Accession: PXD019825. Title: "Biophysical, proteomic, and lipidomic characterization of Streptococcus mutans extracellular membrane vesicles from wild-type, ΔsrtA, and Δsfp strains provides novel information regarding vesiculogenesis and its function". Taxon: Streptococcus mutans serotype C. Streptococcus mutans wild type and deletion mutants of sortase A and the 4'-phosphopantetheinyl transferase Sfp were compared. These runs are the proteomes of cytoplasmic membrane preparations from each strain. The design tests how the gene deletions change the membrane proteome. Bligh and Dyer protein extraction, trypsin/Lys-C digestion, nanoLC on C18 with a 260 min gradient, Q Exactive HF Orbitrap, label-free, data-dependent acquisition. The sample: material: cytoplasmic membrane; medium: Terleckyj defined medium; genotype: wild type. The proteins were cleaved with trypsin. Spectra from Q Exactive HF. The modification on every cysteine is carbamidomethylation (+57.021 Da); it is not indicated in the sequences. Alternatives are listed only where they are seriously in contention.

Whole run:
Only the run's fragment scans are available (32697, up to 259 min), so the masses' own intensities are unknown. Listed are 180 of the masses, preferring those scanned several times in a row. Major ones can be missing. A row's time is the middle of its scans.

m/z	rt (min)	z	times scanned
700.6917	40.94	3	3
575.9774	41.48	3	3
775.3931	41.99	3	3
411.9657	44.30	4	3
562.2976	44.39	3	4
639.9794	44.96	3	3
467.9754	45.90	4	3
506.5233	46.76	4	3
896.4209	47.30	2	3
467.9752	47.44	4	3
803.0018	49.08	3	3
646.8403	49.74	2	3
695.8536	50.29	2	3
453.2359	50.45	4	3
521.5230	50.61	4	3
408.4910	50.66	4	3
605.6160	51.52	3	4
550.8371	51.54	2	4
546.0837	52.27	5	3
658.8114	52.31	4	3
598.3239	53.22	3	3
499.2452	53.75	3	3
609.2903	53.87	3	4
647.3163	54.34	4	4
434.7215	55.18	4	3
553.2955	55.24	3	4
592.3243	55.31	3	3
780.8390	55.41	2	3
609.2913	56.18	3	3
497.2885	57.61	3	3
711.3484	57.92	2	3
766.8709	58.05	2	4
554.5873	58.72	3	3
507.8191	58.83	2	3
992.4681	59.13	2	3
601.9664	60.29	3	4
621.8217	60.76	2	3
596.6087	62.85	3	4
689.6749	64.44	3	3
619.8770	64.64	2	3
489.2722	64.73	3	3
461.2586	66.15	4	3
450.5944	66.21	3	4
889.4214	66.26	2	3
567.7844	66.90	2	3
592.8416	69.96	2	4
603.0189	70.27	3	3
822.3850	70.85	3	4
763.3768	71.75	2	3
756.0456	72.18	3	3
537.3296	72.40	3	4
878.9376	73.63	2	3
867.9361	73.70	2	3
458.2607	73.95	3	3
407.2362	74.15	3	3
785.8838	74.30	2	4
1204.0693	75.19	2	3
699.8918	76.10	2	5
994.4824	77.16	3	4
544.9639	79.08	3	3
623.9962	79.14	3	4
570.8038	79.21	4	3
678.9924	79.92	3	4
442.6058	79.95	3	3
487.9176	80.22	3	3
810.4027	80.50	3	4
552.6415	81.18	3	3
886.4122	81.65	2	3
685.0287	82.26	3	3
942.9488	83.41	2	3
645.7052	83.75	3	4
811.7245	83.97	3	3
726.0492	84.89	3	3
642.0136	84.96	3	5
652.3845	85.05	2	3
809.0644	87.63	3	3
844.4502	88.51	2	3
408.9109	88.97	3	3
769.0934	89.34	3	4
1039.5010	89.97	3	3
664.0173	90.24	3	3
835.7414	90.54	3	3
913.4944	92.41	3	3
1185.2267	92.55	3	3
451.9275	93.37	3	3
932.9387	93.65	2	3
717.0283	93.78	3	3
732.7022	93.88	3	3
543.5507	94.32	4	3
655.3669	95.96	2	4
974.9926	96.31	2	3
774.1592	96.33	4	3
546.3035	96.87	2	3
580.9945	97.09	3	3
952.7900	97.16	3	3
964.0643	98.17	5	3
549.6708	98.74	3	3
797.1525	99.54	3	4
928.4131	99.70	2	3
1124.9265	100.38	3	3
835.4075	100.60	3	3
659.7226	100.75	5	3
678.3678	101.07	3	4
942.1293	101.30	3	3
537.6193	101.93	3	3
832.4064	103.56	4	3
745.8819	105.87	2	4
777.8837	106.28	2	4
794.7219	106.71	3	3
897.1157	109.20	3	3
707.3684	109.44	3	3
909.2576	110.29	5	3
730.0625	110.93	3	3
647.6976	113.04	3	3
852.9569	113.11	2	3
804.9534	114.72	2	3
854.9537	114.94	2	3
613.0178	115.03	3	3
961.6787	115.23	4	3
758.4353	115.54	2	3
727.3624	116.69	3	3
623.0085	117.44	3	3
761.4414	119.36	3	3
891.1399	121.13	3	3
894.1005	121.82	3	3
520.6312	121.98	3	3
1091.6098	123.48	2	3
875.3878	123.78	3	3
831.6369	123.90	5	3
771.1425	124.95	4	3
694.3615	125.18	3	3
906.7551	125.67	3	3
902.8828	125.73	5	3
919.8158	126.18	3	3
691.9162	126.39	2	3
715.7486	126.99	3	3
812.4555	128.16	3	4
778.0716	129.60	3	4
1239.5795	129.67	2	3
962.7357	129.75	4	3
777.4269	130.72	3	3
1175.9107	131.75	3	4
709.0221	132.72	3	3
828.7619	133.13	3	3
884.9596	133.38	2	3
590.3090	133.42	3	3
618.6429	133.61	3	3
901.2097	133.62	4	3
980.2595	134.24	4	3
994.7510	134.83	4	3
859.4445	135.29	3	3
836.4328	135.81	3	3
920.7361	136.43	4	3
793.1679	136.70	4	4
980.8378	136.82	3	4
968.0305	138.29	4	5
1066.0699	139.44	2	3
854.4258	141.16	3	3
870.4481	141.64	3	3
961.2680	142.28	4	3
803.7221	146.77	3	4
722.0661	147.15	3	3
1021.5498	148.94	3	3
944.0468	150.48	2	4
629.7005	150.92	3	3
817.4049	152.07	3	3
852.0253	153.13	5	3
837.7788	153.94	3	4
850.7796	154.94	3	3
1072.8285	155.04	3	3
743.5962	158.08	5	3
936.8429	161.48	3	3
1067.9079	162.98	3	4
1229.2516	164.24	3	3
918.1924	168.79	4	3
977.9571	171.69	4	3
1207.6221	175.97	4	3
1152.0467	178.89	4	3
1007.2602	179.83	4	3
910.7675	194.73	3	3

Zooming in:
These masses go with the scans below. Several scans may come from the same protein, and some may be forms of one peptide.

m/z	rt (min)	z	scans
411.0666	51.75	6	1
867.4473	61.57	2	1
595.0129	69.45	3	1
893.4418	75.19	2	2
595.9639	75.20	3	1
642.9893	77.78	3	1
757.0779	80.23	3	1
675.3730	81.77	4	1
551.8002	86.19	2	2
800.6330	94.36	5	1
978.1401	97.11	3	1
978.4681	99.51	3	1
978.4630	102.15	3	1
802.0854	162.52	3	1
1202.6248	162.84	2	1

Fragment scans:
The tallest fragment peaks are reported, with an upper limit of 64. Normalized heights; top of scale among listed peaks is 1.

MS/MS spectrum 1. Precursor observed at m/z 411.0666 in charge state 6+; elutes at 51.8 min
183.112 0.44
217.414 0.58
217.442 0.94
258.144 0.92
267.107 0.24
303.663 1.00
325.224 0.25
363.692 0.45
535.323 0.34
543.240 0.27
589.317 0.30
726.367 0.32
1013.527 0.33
Peak annotations:
- y5, 589.317
- y6, 726.367
- y6 2+, 363.692
- y9, 1013.527
- y2-H2O, 258.144
- b5-NH3, 535.323
- int. HE, 267.107
- int. VKP, 325.224
- int. PSDDK, 543.240
First choice: QVKPVKPSDDKLLSSIHEAIEK, tentative, 60%
From: Citrate lyase alpha chain (cilA, Q8DUC1), if the peptide is right

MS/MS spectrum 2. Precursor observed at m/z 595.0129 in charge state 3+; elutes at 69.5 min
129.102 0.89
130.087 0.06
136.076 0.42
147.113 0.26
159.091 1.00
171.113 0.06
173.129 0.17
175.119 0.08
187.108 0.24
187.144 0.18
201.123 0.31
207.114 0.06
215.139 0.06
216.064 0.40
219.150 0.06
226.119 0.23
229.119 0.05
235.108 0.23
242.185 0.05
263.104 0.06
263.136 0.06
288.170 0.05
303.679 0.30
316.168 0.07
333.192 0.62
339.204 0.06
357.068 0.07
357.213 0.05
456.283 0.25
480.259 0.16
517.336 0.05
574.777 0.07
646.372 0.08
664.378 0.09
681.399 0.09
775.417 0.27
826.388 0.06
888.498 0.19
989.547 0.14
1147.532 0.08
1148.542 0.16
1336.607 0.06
Peak annotations:
- y1, 147.113
- y4, 517.336
- y5, 646.372
- y6, 775.417
- y7, 888.498
- y8, 989.547
- y11 2+, 664.378
- b2, 229.119
- b3, 357.213
- b4, 456.283
- b6, 681.399
- y1-H2O, 129.102
- y1-NH3, 130.087
- b3-H2O, 339.204
- a2, 201.123
First choice: DLKVPQLTIEELKEK, firm, 99%
From: Citrate lyase alpha chain (cilA, Q8DUC1)

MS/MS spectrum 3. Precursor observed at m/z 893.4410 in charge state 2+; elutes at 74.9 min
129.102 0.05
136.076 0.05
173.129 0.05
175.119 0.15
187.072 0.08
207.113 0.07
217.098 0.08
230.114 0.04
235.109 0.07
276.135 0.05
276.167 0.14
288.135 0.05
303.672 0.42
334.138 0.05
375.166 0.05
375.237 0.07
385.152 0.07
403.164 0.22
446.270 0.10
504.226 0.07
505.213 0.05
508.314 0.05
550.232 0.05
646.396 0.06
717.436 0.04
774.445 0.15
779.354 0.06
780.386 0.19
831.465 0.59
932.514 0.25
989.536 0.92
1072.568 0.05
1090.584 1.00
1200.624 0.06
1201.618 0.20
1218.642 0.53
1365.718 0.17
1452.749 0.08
Peak annotations:
- y1, 175.119
- y2, 276.167
- y3, 375.237
- y4, 446.270
- y6, 646.396
- y7, 717.436
- y8, 774.445
- y9, 831.465
- y10, 932.514
- y11, 989.536
- y12, 1090.584
- y13, 1218.642
- y14, 1365.718
- y15, 1452.749
- b2, 187.072
- b3, 334.138
- y12-H2O, 1072.568
- y13-H2O, 1200.624
- y13-NH3, 1201.618
- b4-H2O, 403.164
- b5-H2O, 550.232
- int. FS-CO, 207.113
- int. FS-H2O, 217.098
- int. QT, 230.114
- int. FS, 235.109
- int. FQ, 276.135
First choice: EGFSFQTGTGGASLAVTR, firm, 99%
From: Citrate lyase alpha chain (cilA, Q8DUC1)

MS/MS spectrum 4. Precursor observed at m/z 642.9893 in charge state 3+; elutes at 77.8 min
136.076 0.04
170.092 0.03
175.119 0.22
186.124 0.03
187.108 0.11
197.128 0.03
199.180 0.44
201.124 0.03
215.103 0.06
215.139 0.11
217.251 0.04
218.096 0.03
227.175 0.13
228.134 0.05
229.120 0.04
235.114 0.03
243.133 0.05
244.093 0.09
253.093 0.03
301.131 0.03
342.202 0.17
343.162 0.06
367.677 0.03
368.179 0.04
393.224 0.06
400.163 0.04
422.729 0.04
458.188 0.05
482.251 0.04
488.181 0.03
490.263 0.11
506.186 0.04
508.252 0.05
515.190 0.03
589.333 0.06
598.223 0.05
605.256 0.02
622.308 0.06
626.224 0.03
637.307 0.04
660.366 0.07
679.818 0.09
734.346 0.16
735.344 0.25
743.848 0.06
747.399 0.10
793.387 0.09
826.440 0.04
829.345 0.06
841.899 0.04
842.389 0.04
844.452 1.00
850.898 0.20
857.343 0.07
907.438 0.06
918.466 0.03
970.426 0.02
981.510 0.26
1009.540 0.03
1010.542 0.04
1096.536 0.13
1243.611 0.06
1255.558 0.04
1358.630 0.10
Peak annotations:
- y1, 175.119
- y4, 490.263
- y5, 589.333
- y6, 660.366
- y7, 747.399
- y8, 844.452
- y8 2+, 422.729
- y9, 981.510
- y10, 1096.536
- y11, 1243.611
- y11 2+, 622.308
- y12, 1358.630
- y12 2+, 679.818
- y13 2+, 743.848
- y14 2+, 793.387
- y15 2+, 850.898
- y16 2+, 907.438
- b2, 227.175
- b3, 342.202
- y8-H2O, 826.440
- y9-H2O 2+, 482.251
- y15-H2O 2+, 841.899
- y15-NH3 2+, 842.389
- a2, 199.180
- p-NH3 3+, 637.307
- int. VS, 187.108
- int. SL, 201.124
- int. DV, 215.103
- int. VQ, 228.134
- int. LD, 229.120
- int. QD, 244.093
- int. DH, 253.093
- int. DVQ, 343.162
- int. FDH, 400.163
- int. DVQD, 458.188
- int. QDFD, 506.186
- int. DFDH, 515.190
First choice: ILDVQDFDHPSAVSLDR, firm, 99%
From: Citrate lyase alpha chain (cilA, Q8DUC1)

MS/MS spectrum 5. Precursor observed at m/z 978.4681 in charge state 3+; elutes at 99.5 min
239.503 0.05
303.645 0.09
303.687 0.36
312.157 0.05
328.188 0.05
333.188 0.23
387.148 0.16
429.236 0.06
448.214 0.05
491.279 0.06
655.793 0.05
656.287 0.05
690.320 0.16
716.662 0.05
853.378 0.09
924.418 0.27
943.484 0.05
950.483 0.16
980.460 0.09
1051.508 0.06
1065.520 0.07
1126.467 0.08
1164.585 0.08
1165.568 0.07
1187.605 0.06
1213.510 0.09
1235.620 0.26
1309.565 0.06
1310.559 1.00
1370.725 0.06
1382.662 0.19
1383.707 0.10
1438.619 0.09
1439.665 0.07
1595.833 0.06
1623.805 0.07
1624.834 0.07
Peak annotations:
- y3, 333.188
- y4, 448.214
- y7, 690.320
- y8, 853.378
- y9, 924.418
- y11, 1126.467
- y12, 1213.510
- y13, 1310.559
- y13 2+, 655.793
- y15, 1438.619
- b9, 950.483
- b10, 1065.520
- b11, 1164.585
- b12, 1235.620
- y23-NH3 2+, 1165.568
- int. IDV, 328.188
- int. PSSD, 387.148
First choice: AIATDDIHIDVAFLGAPSSDAYGNAN(deam)GTR, good, 90%
From: Citrate lyase alpha chain (cilA, Q8DUC1)

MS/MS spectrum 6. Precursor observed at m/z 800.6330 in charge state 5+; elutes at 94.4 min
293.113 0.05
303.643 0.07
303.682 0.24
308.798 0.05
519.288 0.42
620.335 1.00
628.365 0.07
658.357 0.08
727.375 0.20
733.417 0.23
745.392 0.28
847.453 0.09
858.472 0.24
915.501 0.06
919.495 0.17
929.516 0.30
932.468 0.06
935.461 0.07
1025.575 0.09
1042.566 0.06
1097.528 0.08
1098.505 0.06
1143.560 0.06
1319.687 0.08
Peak annotations:
- y5, 519.288
- y6, 620.335
- y7, 733.417
- y8, 847.453
- b6, 658.357
- b7, 745.392
- b8, 858.472
- b9, 929.516
- b18 2+, 932.468
- b7-H2O, 727.375
First choice: MGIKDISIAPSSIANVHEPLIDHIKN(deam)GVVTNITSSGLR via the M+1 peak, tentative, 45%; else MGIKDISIAPSSIAN(deam)VHEPLIDHIKNGVVTNITSSGLR via the M+1 peak, speculative, 10%
From: Citrate lyase alpha chain (cilA, Q8DUC1), if the peptide is right

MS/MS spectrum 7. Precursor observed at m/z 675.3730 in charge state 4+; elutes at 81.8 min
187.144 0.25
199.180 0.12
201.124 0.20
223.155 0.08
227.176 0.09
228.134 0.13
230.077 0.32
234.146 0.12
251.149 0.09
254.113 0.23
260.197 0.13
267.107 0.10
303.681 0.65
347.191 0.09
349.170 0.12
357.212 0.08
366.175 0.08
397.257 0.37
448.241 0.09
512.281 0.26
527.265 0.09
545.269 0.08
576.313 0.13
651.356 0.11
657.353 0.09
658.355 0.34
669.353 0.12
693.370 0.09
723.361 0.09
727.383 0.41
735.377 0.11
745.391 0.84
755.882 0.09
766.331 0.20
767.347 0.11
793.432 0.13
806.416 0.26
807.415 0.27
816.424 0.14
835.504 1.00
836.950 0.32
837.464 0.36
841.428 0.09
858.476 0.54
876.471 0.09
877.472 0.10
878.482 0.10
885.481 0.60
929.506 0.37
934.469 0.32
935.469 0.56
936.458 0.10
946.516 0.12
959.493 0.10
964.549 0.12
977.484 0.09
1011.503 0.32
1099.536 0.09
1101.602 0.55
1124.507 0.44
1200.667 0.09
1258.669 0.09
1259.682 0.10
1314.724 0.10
Peak annotations:
- y2, 260.197
- y3, 397.257
- y4, 512.281
- y7, 835.504
- y8, 964.549
- y9, 1101.602
- y10, 1200.667
- y11, 1314.724
- y12 2+, 693.370
- y14 2+, 793.432
- y15 2+, 836.950
- y16 2+, 885.481
- y23 3+, 837.464
- b5, 545.269
- b6, 658.355
- b7, 745.391
- b8, 858.476
- b9, 929.506
- b13 2+, 657.353
- y16-H2O 2+, 876.471
- b5-H2O, 527.265
- b7-H2O, 727.383
- int. LI-CO, 199.180
- int. IS, 201.124
- int. HI-CO, 223.155
- int. LI, 227.176
- int. HI, 251.149
- int. HE, 267.107
- int. IKD, 357.212
- int. VHE, 366.175
- int. PLIDH, 576.313
First choice: MGIKDISIAPSSIANVHEPLIDHIK, firm, 99%
From: Citrate lyase alpha chain (cilA, Q8DUC1)

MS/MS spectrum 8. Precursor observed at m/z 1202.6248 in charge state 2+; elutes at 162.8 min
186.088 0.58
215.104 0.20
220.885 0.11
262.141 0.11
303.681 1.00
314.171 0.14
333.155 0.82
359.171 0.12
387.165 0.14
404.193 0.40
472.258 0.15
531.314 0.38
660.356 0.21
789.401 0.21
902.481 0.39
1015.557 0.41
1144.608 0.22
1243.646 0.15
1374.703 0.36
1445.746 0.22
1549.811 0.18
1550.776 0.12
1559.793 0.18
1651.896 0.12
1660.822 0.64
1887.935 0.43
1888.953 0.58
Peak annotations:
- y2, 262.141
- y5, 531.314
- y6, 660.356
- y7, 789.401
- y8, 902.481
- y9, 1015.557
- y10, 1144.608
- y12, 1374.703
- y13, 1445.746
- y14, 1559.793
- y15, 1660.822
- b2, 186.088
- b3, 333.155
- b4, 404.193
- b4-NH3, 387.165
- int. VD, 215.104
First choice: ANFALGGITNAMVELLEEGLVDK, firm, 99%
From: Citrate lyase alpha chain (cilA, Q8DUC1)

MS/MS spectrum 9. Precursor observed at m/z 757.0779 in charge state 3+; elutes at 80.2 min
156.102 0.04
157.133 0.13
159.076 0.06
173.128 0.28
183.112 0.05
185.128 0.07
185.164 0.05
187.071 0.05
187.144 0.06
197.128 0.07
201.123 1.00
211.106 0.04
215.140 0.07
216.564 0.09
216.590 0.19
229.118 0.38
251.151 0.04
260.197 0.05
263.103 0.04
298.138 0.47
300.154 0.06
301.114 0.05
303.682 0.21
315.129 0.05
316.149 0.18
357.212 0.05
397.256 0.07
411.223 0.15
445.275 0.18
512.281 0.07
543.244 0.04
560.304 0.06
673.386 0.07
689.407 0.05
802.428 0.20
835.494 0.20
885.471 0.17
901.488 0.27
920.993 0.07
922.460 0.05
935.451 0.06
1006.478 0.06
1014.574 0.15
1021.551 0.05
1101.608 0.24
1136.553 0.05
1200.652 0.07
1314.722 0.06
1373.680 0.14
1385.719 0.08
Against scan 7, the neutral mass is about 429.25 Da lighter. Recurring here: that scan's y2, y3, y4, y7, y9, y10, y11 and y16 2+. Shifted by that mass: that scan's b7 to 316.149 (b3 here).
Peak annotations:
- y2, 260.197
- y3, 397.256
- y4, 512.281
- y7, 835.494
- y9, 1101.608
- y10, 1200.652
- y11, 1314.722
- y16 2+, 885.471
- y17 2+, 920.993
- b2, 229.118
- b3, 316.149
- b2-H2O, 211.106
- b3-H2O, 298.138
- b4-H2O, 411.223
- a2, 201.123
- int. IA-CO, 157.133
- int. IA, 185.128
- int. HI, 251.151
First choice: DISIAPSSIANVHEPLIDHIK, firm, 99%
From: Citrate lyase alpha chain (cilA, Q8DUC1)

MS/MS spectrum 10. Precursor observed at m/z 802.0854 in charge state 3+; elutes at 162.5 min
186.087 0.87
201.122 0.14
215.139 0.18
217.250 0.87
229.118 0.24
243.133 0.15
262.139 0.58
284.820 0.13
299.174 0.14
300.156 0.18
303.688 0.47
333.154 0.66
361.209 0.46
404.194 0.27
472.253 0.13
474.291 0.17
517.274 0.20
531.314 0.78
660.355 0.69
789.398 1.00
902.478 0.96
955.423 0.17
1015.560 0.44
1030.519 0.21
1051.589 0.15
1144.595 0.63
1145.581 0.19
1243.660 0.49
The same neutral mass as scan 8, in a different charge state and at about the same time. The peaks in common include scan 8's b4, y2, y5, y6, y7, y8, y9 and y10.
Peak annotations:
- y2, 262.139
- y3, 361.209
- y4, 474.291
- y5, 531.314
- y6, 660.355
- y7, 789.398
- y8, 902.478
- y9, 1015.560
- y10, 1144.595
- y11, 1243.660
- b2, 186.087
- b3, 333.154
- b4, 404.194
- b5, 517.274
- b11, 1030.519
- int. VE-CO, 201.122
- int. IT, 215.139
- int. VE, 229.118
- int. EL, 243.133
- int. EGL, 300.156
First choice: ANFALGGITNAMVELLEEGLVDK, firm, 99%
From: Citrate lyase alpha chain (cilA, Q8DUC1)

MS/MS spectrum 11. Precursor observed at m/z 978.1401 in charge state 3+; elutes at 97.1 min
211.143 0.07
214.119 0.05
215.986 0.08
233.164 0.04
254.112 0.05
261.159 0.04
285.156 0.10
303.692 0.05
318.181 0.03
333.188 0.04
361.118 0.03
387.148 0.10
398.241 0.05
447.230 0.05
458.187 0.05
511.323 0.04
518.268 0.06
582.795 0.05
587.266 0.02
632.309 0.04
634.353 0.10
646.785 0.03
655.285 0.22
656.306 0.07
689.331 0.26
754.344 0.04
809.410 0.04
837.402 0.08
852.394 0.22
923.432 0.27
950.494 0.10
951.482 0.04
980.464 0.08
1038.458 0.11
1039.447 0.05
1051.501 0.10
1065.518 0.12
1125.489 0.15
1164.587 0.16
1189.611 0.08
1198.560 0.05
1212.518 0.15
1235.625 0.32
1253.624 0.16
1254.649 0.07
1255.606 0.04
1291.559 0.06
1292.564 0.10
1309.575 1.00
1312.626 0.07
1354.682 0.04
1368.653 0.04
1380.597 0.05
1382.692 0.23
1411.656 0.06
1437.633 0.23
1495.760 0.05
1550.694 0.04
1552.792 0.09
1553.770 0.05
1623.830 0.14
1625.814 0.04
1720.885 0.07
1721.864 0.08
Relative to scan 5, the neutral mass is about 0.98 Da lighter. Recurring here: scan 5's b9, b10, b11, b12 and y3. Shifted by that mass: that scan's y4 to 447.230, y7 to 689.331, y8 to 852.394, y9 to 923.432, y11 to 1125.489.
Peak annotations:
- y3, 333.188
- y4, 447.230
- y5, 518.268
- y6, 632.309
- y7, 689.331
- y8, 852.394
- y9, 923.432
- y10, 1038.458
- y11, 1125.489
- y12, 1212.518
- y13, 1309.575
- y13 2+, 655.285
- y14, 1380.597
- y15, 1437.633
- b6, 587.266
- b8, 837.402
- b9, 950.494
- b10, 1065.518
- b11, 1164.587
- b11 2+, 582.795
- b12, 1235.625
- b13, 1382.692
- b14, 1495.760
- b15, 1552.792
- b16, 1623.830
- b17, 1720.885
- y13-H2O, 1291.559
- a8, 809.410
- int. FL-CO, 233.164
- int. FL, 261.159
- int. VAF, 318.181
- int. PSSD, 387.148
- int. PSSDA, 458.187
First choice: AIATDDIHIDVAFLGAPSSDAYGNANGTR, firm, 99%
From: Citrate lyase alpha chain (cilA, Q8DUC1)

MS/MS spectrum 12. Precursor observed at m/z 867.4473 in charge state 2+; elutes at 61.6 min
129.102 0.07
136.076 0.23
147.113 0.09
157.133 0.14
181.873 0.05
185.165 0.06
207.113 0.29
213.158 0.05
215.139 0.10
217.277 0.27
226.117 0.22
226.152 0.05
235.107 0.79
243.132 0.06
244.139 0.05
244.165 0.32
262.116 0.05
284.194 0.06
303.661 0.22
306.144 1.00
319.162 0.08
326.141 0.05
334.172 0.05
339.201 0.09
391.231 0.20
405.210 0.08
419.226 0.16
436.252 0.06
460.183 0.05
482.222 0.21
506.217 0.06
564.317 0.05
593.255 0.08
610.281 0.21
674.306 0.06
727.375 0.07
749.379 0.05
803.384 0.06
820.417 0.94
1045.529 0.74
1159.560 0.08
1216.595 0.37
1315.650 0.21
Peak annotations:
- y1, 147.113
- y3, 319.162
- y4, 482.222
- y5, 610.281
- y7, 820.417
- y9, 1045.529
- y10, 1159.560
- y11, 1216.595
- y12, 1315.650
- b2, 235.107
- b3, 306.144
- b4, 419.226
- y1-H2O, 129.102
- y5-NH3, 593.255
- y7-NH3, 803.384
- a2, 207.113
- a4, 391.231
- int. IV-CO, 185.165
- int. IV, 213.158
- int. PQ, 226.117
- int. AIV, 284.194
- int. QPI, 339.201
- int. IQY, 405.210
- int. PQPI, 436.252
- int. PQPIQY, 727.375
- immonium Y, 136.076
First choice: AYAIVGNPQPIQYGDK, firm, 99%
From: Citrate lyase alpha chain (cilA, Q8DUC1)

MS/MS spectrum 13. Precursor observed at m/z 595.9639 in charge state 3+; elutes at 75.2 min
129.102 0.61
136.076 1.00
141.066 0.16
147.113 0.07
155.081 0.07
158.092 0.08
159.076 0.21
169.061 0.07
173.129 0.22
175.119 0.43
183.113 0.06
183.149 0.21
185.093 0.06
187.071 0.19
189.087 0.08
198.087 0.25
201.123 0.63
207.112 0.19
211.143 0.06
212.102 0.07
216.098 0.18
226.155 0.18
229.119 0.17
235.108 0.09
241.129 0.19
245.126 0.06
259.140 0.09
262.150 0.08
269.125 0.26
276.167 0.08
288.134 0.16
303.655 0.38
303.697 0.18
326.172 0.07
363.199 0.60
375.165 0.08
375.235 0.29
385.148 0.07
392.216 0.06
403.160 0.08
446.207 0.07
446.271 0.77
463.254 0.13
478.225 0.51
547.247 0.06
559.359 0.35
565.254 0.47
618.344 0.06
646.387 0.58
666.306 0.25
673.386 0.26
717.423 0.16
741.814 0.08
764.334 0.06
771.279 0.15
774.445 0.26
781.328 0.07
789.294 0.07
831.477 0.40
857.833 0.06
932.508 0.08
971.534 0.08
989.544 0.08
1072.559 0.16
Same neutral mass as scan 3, at another charge and at about the same time. Recurring here: scan 3's y3, y4, y6, y7, y8, y9, y10 and y11.
Peak annotations:
- y1, 175.119
- y2, 276.167
- y3, 375.235
- y4, 446.271
- y5, 559.359
- y6, 646.387
- y7, 717.423
- y8, 774.445
- y9, 831.477
- y10, 932.508
- y11, 989.544
- b2, 187.071
- y1-NH3, 158.092
- y2-NH3, 259.140
- y11-H2O, 971.534
- y12-H2O, 1072.559
- b2-H2O, 169.061
- b4-H2O, 403.160
- a2, 159.076
- int. GTG-H2O, 198.087
- int. GTG, 216.098
First choice: EGFSFQTGTGGASLAVTR, firm, 99%
From: Citrate lyase alpha chain (cilA, Q8DUC1)

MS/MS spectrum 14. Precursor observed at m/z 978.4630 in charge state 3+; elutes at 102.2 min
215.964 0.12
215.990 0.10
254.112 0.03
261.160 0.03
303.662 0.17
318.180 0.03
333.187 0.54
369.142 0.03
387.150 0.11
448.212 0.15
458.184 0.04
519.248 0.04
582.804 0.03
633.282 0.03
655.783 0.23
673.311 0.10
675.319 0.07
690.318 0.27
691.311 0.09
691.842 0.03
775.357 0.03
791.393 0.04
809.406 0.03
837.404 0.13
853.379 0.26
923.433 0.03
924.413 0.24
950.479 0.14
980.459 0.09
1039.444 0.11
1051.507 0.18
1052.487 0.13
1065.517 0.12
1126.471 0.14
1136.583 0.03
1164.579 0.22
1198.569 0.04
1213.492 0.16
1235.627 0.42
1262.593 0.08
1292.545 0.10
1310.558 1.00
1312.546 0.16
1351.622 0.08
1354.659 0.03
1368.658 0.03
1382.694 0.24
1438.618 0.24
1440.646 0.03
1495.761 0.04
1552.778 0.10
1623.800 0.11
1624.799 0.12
Same precursor as scan 5, but 3 min later. Shared peaks include that scan's y7, y8, y9, y11, y12, y13, y13 2+ and y15.
Peak annotations:
- y3, 333.187
- y4, 448.212
- y5, 519.248
- y7, 690.318
- y8, 853.379
- y9, 924.413
- y10, 1039.444
- y11, 1126.471
- y12, 1213.492
- y13, 1310.558
- y13 2+, 655.783
- y14 2+, 691.311
- y15, 1438.618
- b8, 837.404
- b9, 950.479
- b10, 1065.517
- b11, 1164.579
- b11 2+, 582.804
- b12, 1235.627
- b13, 1382.694
- b13 2+, 691.842
- b14, 1495.761
- b15, 1552.778
- y13-H2O, 1292.545
- a11, 1136.583
- int. FL, 261.160
- int. VAF, 318.180
- int. PSSD, 387.150
- int. PSSDA, 458.184
First choice: AIATDDIHIDVAFLGAPSSDAYGNAN(deam)GTR, firm, 98%
From: Citrate lyase alpha chain (cilA, Q8DUC1)

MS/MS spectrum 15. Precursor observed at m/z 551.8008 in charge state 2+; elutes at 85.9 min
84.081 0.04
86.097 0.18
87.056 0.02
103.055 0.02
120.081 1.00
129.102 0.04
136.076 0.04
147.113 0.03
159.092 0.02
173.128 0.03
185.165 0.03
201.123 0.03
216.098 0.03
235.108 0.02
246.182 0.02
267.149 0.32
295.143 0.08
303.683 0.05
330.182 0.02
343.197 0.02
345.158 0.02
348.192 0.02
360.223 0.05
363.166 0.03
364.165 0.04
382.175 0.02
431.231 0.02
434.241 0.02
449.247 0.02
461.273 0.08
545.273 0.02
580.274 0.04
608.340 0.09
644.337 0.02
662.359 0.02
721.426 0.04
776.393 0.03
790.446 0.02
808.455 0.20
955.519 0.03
Peak annotations:
- y1, 147.113
- y2, 246.182
- y3, 360.223
- y4, 461.273
- y5, 608.340
- y6, 721.426
- y7, 808.455
- y8, 955.519
- b2, 295.143
- b3, 382.175
- y1-H2O, 129.102
- y3-NH3, 343.197
- y7-H2O, 790.446
- b3-H2O, 364.165
- a2, 267.149
- int. SL-CO, 173.128
- int. SL, 201.123
- int. TN, 216.098
- int. FS, 235.108
- int. FSL-H2O, 330.182
- int. FTN-H2O, 345.158
- int. FSL, 348.192
- int. FTN, 363.166
- immonium K-NH3, 84.081
- immonium L/I, 86.097
- immonium N, 87.056
- immonium F, 120.081
First choice: FFSLFTNVK, firm, 99%
From: ABC transporter permease (IGS65_005800, A0AAX1K089)

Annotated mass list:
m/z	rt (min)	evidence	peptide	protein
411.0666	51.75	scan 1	QVKPVKPSDDKLLSSIHEAIEK (uncertain)	cilA, if the peptide is right
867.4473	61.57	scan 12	AYAIVGNPQPIQYGDK	cilA
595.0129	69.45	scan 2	DLKVPQLTIEELKEK	cilA
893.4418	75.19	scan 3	EGFSFQTGTGGASLAVTR	cilA
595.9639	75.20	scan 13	EGFSFQTGTGGASLAVTR	cilA
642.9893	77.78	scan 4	ILDVQDFDHPSAVSLDR	cilA
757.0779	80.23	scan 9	DISIAPSSIANVHEPLIDHIK	cilA
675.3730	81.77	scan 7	MGIKDISIAPSSIANVHEPLIDHIK	cilA
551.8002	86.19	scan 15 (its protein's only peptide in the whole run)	FFSLFTNVK	ABC transporter permease (A0AAX1K089) (rests on one peptide)
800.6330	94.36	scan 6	MGIKDISIAPSSIANVHEPLIDHIKN(deam)GVVTNITSSGLR via the M+1 peak (only a guess)	cilA, if the peptide is right
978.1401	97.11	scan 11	AIATDDIHIDVAFLGAPSSDAYGNANGTR	cilA
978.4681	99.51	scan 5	AIATDDIHIDVAFLGAPSSDAYGNAN(deam)GTR	cilA
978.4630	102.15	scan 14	AIATDDIHIDVAFLGAPSSDAYGNAN(deam)GTR	cilA
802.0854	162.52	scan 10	ANFALGGITNAMVELLEEGLVDK	cilA
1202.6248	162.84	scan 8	ANFALGGITNAMVELLEEGLVDK	cilA

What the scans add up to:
- Scans 2, 3, 4, 5, 7, 8, 9, 10, 11, 12, 13 and 14: 8 peptides of Citrate lyase alpha chain (cilA, Q8DUC1). These scans cover residues 90-114, 154-182, 272-289, 302-341 and 462-492 of its 511 residues. Scans 1 and 6 may belong here too.